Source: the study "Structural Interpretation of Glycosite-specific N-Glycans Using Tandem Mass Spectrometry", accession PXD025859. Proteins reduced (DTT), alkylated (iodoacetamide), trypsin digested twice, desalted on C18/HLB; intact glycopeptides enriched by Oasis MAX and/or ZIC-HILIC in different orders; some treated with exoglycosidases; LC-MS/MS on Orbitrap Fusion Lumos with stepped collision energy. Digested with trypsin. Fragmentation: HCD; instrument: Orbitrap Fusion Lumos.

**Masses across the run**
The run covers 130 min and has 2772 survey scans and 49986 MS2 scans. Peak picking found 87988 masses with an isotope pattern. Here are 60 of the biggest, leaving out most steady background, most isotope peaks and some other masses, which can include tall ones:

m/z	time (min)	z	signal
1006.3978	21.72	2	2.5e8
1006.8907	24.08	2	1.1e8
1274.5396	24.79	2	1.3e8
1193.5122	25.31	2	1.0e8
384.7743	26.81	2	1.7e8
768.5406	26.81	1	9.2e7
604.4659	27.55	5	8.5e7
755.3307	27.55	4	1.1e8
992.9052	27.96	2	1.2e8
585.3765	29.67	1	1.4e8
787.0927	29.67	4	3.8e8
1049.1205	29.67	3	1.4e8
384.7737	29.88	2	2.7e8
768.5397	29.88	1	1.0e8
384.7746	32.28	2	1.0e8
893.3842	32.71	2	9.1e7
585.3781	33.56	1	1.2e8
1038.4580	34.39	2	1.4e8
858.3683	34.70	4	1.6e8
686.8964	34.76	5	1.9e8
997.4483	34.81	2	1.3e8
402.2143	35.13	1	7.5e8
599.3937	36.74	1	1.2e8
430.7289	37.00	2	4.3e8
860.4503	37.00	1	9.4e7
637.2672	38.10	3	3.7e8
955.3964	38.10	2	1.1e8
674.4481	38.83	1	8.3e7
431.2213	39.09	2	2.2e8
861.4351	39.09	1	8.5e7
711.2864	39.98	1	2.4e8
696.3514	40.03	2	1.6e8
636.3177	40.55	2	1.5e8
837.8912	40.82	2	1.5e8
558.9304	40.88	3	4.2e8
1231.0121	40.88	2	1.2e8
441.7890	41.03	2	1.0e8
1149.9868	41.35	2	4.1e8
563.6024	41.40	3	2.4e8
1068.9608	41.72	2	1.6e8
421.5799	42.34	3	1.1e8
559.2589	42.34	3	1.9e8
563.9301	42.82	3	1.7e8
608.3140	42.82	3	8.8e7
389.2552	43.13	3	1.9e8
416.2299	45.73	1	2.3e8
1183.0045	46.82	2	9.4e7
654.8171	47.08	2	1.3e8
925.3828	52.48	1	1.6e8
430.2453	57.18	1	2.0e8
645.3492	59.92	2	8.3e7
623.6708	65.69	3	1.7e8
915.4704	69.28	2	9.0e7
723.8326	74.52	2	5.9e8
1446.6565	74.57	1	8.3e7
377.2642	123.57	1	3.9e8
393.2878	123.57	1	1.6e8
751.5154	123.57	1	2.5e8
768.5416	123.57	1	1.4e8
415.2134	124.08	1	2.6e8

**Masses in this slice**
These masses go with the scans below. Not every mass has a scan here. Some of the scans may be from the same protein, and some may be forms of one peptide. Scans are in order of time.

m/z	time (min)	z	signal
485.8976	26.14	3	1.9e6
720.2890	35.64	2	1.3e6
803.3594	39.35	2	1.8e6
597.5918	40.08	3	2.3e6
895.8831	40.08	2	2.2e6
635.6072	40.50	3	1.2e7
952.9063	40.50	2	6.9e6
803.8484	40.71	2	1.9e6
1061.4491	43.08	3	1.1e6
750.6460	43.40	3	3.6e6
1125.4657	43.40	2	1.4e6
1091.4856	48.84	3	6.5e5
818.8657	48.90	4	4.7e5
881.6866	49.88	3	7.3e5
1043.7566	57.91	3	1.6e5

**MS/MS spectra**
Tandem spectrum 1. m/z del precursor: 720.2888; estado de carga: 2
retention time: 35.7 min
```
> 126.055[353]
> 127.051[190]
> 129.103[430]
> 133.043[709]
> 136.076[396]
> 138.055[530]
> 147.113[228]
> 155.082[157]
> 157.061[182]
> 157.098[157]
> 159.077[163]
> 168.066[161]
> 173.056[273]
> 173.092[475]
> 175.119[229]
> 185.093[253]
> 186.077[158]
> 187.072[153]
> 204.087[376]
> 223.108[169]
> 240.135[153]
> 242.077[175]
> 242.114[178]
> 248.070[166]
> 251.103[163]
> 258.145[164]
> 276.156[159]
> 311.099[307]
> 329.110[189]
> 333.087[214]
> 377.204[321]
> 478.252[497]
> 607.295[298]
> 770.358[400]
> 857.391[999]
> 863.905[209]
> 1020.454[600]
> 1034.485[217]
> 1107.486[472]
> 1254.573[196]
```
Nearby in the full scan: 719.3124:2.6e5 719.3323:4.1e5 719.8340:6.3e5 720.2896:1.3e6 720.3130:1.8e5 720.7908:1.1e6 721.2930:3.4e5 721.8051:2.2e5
Peaks accounted for: 129.103 [y1-18], 133.043 [imm C(cam)], 136.076 [imm Y], 147.113 [y1], 173.056 [b2], 223.108 [internal-SY-28], 248.070 [internal-C[Carbamidomethyl]S], 251.103 [internal-SY], 258.145 [y2-18], 276.156 [y2], 333.087 [b3], 377.204 [y3], 478.252 [y4], 607.295 [y5], 770.358 [y6], 857.391 [y7], 1020.454 [y8], 1107.486 [y9]
Interpretation: GDC[Carbamidomethyl]SYSYETTEK
Assignment confidence: near certain

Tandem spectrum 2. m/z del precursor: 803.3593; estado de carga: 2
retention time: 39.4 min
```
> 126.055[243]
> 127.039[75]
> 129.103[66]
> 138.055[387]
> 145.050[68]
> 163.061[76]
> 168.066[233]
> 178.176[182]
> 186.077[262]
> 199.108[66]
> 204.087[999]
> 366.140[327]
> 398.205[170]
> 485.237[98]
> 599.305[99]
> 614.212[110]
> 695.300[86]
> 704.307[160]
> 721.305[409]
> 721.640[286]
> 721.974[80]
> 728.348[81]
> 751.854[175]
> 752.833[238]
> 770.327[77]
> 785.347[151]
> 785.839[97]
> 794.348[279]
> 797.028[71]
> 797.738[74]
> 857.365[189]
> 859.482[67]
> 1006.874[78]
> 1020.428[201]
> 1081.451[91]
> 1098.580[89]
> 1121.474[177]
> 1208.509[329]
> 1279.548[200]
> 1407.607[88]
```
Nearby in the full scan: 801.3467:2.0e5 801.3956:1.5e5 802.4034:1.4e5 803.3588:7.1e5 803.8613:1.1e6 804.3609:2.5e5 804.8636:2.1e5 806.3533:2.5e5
Peaks accounted for: 199.108 [b2], 398.205 [b4], 485.237 [b5], 695.300 [y12-18^2], 704.307 [y12^2], 752.833 [y13^2], 770.327 [y6], 794.348 [precursor-18^2], 857.365 [y7], 1020.428 [y8], 1121.474 [y9], 1208.509 [y10], 1279.548 [y11], 1407.607 [y12]
Interpretation: TPQASTYSYETSDR
Assignment confidence: near certain

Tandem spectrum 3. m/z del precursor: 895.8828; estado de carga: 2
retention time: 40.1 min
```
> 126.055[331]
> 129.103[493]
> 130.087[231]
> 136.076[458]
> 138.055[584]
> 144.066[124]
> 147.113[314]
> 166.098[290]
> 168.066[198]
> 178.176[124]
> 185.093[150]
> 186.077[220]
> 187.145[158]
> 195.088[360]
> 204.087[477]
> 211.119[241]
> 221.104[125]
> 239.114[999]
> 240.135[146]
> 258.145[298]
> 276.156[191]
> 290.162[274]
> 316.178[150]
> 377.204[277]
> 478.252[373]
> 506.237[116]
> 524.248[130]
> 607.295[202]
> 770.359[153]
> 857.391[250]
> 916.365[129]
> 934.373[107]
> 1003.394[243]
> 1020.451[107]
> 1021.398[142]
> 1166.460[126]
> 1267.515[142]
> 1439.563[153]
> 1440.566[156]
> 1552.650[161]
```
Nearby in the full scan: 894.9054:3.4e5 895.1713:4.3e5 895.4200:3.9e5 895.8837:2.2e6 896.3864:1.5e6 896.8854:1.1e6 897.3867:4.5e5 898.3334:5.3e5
Relative to scan 1, the neutral mass is about 351.19 Da heavier. Recurring here: scan 1's y1, y2, y3, y4, y5, y6, y7 and y8. Shifted by that mass: that scan's b2 to 524.248 (b5 here).
Peaks accounted for: 129.103 [y1-18], 130.087 [y1-17], 136.076 [imm Y], 147.113 [y1], 211.119 [a2], 221.104 [b2-18], 239.114 [b2], 258.145 [y2-18], 276.156 [y2], 377.204 [y3], 478.252 [y4], 506.237 [b5-18], 524.248 [b5], 607.295 [y5], 770.359 [y6], 857.391 [y7], 916.365 [b8-18], 934.373 [b8], 1003.394 [b9-18], 1020.451 [y8], 1021.398 [b9], 1166.460 [b10-18], 1267.515 [y10], 1439.563 [y12], 1440.566 [y12 iso1], 1552.650 [y13]
Interpretation: HTLGDC[Carbamidomethyl]SYSYETTEK
Assignment confidence: near certain

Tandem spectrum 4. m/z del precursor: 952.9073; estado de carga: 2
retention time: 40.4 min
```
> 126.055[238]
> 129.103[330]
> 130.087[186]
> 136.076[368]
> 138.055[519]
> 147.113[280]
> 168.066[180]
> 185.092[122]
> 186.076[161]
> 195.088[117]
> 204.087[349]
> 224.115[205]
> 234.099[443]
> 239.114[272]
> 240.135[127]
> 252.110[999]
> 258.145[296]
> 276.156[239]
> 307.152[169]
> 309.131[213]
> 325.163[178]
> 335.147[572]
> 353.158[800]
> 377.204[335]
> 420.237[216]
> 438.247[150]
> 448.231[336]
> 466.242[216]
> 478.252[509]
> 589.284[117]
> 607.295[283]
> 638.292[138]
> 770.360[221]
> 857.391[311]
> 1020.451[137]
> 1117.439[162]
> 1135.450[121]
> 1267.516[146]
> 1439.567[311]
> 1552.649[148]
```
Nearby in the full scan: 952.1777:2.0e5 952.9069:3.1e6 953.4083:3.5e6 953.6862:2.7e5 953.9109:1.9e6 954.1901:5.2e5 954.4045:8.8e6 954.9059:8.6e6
Relative to scan 3, this peptide measures about 114.05 Da heavier. Recurring here: that scan's y4, y5, y6, y7, y8, y10, y12 and y13. Moved by the same mass: that scan's b2 to 353.158 (b4 here), b5 to 638.292 (b7 here), b9 to 1135.450 (b11 here).
Peaks accounted for: 129.103 [y1-18], 130.087 [y1-17], 136.076 [imm Y], 147.113 [y1], 195.088 [internal-GH], 224.115 [a3], 234.099 [b3-18], 239.114 [internal-HT], 252.110 [b3], 258.145 [y2-18], 276.156 [y2], 325.163 [a4], 335.147 [b4-18], 353.158 [b4], 377.204 [y3], 438.247 [a5], 448.231 [b5-18], 466.242 [b5], 478.252 [y4], 589.284 [y5-18], 607.295 [y5], 638.292 [b7], 770.360 [y6], 857.391 [y7], 1020.451 [y8], 1117.439 [b11-18], 1135.450 [b11], 1267.516 [y10], 1439.567 [y12], 1552.649 [y13]
Interpretation: GGHTLGDC[Carbamidomethyl]SYSYETTEK
Assignment confidence: near certain

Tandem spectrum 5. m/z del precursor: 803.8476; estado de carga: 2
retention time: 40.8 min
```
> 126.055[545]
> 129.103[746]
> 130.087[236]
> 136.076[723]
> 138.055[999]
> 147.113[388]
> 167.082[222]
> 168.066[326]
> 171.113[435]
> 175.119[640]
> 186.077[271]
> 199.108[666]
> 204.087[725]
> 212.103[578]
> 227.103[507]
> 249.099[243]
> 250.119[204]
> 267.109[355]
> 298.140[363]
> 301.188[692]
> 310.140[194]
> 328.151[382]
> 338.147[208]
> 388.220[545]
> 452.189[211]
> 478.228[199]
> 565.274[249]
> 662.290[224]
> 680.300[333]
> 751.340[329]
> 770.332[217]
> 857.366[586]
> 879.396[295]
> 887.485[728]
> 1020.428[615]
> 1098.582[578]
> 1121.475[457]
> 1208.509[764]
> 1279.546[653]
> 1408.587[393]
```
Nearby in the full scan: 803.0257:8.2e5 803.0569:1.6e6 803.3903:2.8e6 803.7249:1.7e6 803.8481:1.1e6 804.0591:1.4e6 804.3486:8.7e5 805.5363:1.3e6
Compared with scan 2, the neutral mass is about 0.98 Da heavier. Recurring here: scan 2's b2, y6, y7, y8, y9, y10 and y11. Shifted by that mass: that scan's y12 to 1408.587.
Peaks accounted for: 136.076 [imm Y], 171.113 [a2], 175.119 [y1], 199.108 [b2], 298.140 [internal-PQ[Deamidated]A], 310.140 [b3-18], 328.151 [b3], 478.228 [y4], 770.332 [y6], 857.366 [y7], 1020.428 [y8], 1121.475 [y9], 1208.509 [y10], 1279.546 [y11], 1408.587 [y12]
Interpretation: TPQ[Deamidated]ASTYSYETSDR
Assignment confidence: near certain

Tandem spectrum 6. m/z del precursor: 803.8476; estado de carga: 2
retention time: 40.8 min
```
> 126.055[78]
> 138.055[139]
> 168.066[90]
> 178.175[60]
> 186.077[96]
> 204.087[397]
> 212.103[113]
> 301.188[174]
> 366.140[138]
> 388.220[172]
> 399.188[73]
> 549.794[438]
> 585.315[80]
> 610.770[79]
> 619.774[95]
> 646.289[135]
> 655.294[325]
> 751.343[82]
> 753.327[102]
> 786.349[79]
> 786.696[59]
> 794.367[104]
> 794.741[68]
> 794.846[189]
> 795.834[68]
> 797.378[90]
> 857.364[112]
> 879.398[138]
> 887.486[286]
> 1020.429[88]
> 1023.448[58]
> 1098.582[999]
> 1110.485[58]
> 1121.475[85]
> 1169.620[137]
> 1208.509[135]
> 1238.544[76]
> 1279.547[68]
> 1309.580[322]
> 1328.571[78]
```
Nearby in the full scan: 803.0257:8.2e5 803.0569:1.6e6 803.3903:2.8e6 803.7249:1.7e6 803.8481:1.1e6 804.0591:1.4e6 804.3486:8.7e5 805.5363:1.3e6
Same precursor as scan 5 and at about the same time. Shared peaks include scan 5's y7, y8, y9, y10 and y11.
Peaks accounted for: 399.188 [b4], 753.327 [y13^2], 794.846 [precursor-18^2], 857.364 [y7], 1020.429 [y8], 1121.475 [y9], 1208.509 [y10], 1279.547 [y11]
Interpretation: TPQ[Deamidated]ASTYSYETSDR
Assignment confidence: very likely

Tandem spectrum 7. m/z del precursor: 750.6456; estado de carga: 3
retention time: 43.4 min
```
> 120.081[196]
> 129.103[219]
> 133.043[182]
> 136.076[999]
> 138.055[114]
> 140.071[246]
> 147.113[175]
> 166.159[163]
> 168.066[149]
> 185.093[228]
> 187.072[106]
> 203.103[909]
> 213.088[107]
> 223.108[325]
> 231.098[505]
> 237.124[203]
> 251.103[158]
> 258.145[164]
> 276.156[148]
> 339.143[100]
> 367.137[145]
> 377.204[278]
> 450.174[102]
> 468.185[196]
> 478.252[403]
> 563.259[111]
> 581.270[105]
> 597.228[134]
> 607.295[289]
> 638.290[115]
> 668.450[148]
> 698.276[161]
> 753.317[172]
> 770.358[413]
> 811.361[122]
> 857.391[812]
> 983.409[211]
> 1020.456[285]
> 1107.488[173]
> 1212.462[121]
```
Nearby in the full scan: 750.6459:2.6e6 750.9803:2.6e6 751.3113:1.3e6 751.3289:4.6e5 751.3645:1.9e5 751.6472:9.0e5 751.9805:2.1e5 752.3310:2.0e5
Against scan 4, the neutral mass is about 345.11 Da heavier. Shared peaks include that scan's y1, y2, y3, y4, y5, y6, y7 and y8. Moved by the same mass: scan 4's b3 to 597.228 (b6 here), b4 to 698.276 (b7 here), b5 to 811.361 (b8 here), b7 to 983.409 (b10 here).
Peaks accounted for: 129.103 [y1-18], 133.043 [imm C(cam)], 136.076 [imm Y], 147.113 [y1], 203.103 [a2], 213.088 [b2-18], 223.108 [internal-SY-28], 231.098 [b2], 251.103 [internal-SY], 258.145 [y2-18], 276.156 [y2], 367.137 [internal-DGGH], 377.204 [y3], 478.252 [y4], 597.228 [b6], 607.295 [y5], 698.276 [b7], 770.358 [y6], 811.361 [b8], 857.391 [y7], 983.409 [b10], 1020.456 [y8], 1107.488 [y9], 1212.462 [b12-18]
Interpretation: TEDGGHTLGDC[Carbamidomethyl]SYSYETTEK
Assignment confidence: near certain

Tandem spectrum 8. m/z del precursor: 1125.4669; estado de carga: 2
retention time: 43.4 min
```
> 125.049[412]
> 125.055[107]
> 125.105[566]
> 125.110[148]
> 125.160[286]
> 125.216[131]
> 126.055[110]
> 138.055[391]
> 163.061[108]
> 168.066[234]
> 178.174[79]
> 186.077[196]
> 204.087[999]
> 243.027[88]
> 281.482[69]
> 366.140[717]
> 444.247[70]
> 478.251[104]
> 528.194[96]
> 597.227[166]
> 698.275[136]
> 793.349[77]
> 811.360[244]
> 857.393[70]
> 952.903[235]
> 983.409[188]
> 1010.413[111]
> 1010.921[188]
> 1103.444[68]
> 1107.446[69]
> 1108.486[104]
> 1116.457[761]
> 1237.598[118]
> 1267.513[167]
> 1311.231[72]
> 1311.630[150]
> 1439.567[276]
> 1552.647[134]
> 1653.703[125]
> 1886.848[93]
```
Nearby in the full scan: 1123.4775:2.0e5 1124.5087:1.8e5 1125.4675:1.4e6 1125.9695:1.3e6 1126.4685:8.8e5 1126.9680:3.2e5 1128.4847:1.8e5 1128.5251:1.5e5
The same neutral mass as scan 7, at another charge and at about the same time. Recurring here: that scan's b6, b7, b8, b10, y4 and y7.
Peaks accounted for: 478.251 [y4], 597.227 [b6], 698.275 [b7], 793.349 [b8-18], 811.360 [b8], 857.393 [y7], 952.903 [y17^2], 983.409 [b10], 1010.413 [y18^2], 1010.921 [y18^2 iso1], 1116.457 [precursor-18^2], 1267.513 [y10], 1439.567 [y12], 1552.647 [y13], 1653.703 [y14]
Interpretation: TEDGGHTLGDC[Carbamidomethyl]SYSYETTEK
Assignment confidence: very likely

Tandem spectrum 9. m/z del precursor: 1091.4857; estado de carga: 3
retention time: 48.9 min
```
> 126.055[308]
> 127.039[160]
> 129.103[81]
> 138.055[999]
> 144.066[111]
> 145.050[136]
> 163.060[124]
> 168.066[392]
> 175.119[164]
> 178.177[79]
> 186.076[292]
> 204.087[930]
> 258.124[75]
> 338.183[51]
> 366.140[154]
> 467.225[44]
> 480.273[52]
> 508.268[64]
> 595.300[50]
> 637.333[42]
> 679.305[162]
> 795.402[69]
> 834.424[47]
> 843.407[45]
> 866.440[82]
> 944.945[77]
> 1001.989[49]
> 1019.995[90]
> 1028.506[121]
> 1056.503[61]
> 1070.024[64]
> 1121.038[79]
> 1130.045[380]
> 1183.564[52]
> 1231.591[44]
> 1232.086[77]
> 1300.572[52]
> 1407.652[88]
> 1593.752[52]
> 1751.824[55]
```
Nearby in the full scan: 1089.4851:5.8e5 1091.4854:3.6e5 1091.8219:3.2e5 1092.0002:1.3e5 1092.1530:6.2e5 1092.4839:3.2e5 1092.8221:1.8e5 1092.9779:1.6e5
Peaks accounted for: 138.055 [ox HexNAc fragment], 144.066 [ox HexNAc fragment], 168.066 [ox HexNAc-2H2O], 175.119 [y1], 186.076 [ox HexNAc-H2O], 204.087 [ox HexNAc], 258.124 [b2], 338.183 [internal-LHS], 366.140 [ox HexHexNAc], 480.273 [a4], 508.268 [b4], 595.300 [b5], 637.333 [y5], 795.402 [y7], 834.424 [b8-18], 843.407 [y16^2], 866.440 [y8], 1028.506 [Y0^2], 1130.045 [Y1^2], 1231.591 [Y2^2], 1232.086 [Y2^2 iso1]
Interpretation: WALHSASVSHN[Glycan:HexNAc2Hex5]ASAFTVDR
Assignment confidence: very likely

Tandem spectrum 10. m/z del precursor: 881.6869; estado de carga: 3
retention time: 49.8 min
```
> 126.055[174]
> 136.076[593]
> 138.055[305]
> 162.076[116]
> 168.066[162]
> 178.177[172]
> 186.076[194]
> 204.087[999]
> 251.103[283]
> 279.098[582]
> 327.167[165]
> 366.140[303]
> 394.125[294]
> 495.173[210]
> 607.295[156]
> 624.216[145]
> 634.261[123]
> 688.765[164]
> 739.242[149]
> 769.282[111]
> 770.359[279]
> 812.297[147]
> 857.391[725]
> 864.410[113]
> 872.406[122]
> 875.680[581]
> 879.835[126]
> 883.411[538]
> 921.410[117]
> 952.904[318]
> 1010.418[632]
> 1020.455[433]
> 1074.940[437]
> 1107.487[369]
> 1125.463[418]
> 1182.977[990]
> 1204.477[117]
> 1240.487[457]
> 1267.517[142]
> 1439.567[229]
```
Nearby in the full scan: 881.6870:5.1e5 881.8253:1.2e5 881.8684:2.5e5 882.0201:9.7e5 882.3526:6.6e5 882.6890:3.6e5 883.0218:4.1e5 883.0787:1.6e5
Compared with scan 8, the neutral mass is about 393.12 Da heavier. The peaks in common include that scan's y7, y10, y12, y17^2 and y18^2. Moved by the same mass: that scan's b8 to 1204.477 (b11 here).
Peaks accounted for: 136.076 [imm Y], 251.103 [a2], 279.098 [b2], 394.125 [b3], 495.173 [b4], 607.295 [y5], 624.216 [b5], 634.261 [y10^2], 688.765 [b13^2], 739.242 [b6], 770.359 [y6], 812.297 [b15^2], 857.391 [y7], 875.680 [precursor-18^3], 952.904 [y17^2], 1010.418 [y18^2], 1020.455 [y8], 1074.940 [y19^2], 1107.487 [y9], 1125.463 [y20^2], 1182.977 [y21^2], 1204.477 [b11], 1240.487 [y22^2], 1267.517 [y10], 1439.567 [y12]
Interpretation: YDDTEDGGHTLGDC[Carbamidomethyl]SYSYETTEK
Assignment confidence: near certain

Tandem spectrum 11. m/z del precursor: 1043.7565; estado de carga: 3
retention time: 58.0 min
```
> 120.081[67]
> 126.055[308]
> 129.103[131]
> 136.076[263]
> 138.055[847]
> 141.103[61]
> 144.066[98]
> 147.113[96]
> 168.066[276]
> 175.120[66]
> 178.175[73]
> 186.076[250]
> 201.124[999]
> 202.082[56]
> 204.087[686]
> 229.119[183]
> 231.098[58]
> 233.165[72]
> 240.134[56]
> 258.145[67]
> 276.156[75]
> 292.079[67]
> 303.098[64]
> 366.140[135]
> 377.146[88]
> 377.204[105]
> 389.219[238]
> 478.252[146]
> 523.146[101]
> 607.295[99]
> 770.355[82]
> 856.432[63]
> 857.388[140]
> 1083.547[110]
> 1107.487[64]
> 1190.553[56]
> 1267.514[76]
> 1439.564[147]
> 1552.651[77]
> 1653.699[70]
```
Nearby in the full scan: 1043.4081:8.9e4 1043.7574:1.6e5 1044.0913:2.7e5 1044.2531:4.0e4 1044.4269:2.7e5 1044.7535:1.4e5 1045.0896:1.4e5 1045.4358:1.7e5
Relative to scan 10, the neutral mass is about 486.21 Da heavier. The peaks in common include that scan's y5, y6, y7, y9, y10 and y12.
Peaks accounted for: 129.103 [y1-18], 136.076 [imm Y], 147.113 [y1], 201.124 [a2], 202.082 [internal-SN], 229.119 [b2], 231.098 [internal-TE], 258.145 [y2-18], 276.156 [y2], 377.204 [y3], 478.252 [y4], 607.295 [y5], 770.355 [y6], 857.388 [y7], 1107.487 [y9], 1267.514 [y10], 1439.564 [y12], 1552.651 [y13], 1653.699 [y14]
Interpretation: DISNGYDDTEDGGHTLGDC[Carbamidomethyl]SYSYETTEK
Assignment confidence: very likely

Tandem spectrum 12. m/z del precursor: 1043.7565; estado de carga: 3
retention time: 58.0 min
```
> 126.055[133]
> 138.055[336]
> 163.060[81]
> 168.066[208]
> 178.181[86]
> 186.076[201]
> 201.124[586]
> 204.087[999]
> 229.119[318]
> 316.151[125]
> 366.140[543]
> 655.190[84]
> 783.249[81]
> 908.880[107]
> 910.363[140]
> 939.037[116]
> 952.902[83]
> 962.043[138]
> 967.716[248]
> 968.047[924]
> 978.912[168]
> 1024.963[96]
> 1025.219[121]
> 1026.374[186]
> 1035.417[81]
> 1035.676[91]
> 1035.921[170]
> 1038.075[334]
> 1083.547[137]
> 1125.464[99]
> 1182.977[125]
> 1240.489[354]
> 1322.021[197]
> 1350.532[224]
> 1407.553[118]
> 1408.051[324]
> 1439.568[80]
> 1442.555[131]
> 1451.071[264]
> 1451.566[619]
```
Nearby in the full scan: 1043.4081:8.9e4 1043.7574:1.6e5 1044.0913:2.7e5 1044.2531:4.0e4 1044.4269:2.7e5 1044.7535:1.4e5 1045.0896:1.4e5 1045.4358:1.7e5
Against scan 10, this peptide measures about 486.21 Da heavier. Recurring here: that scan's y12, y17^2, y20^2, y21^2 and y22^2.
Peaks accounted for: 201.124 [a2], 229.119 [b2], 316.151 [b3], 952.902 [y17^2], 967.716 [y26^3], 1038.075 [precursor-17^3], 1125.464 [y20^2], 1182.977 [y21^2], 1240.489 [y22^2], 1322.021 [y23^2], 1350.532 [y24^2], 1407.553 [y25^2], 1408.051 [y25^2 iso1], 1439.568 [y12], 1442.555 [y26-17^2], 1451.071 [y26^2], 1451.566 [y26^2 iso1]
Interpretation: DISNGYDDTEDGGHTLGDC[Carbamidomethyl]SYSYETTEK
Assignment confidence: very likely

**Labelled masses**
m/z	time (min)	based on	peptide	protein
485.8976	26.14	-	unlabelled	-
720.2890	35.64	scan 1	GDC[Carbamidomethyl]SYSYETTEK	Map1b
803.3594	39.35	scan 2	TPQASTYSYETSDR	Map1b
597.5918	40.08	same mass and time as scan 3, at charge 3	HTLGDC[Carbamidomethyl]SYSYETTEK	Map1b
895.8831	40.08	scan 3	HTLGDC[Carbamidomethyl]SYSYETTEK	Map1b
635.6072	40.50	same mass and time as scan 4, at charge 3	GGHTLGDC[Carbamidomethyl]SYSYETTEK	Map1b
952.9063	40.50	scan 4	GGHTLGDC[Carbamidomethyl]SYSYETTEK	Map1b
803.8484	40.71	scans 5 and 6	TPQ[Deamidated]ASTYSYETSDR	Map1b
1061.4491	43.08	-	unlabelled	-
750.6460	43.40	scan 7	TEDGGHTLGDC[Carbamidomethyl]SYSYETTEK	Map1b
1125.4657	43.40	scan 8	TEDGGHTLGDC[Carbamidomethyl]SYSYETTEK	Map1b
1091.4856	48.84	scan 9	WALHSASVSHN[Glycan:HexNAc2Hex5]ASAFTVDR	Sdk2
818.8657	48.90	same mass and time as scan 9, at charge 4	WALHSASVSHN[Glycan:HexNAc2Hex5]ASAFTVDR	Sdk2
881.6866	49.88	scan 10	YDDTEDGGHTLGDC[Carbamidomethyl]SYSYETTEK	Map1b
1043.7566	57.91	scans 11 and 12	DISNGYDDTEDGGHTLGDC[Carbamidomethyl]SYSYETTEK	Map1b

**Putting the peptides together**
- Scans 1, 2, 3, 4, 5, 6, 7, 8, 10, 11 and 12: 7 peptides of Microtubule-associated protein 1B (Map1b, P14873). These scans cover residues 1982-2009 and 2047-2060 of its 2464 residues.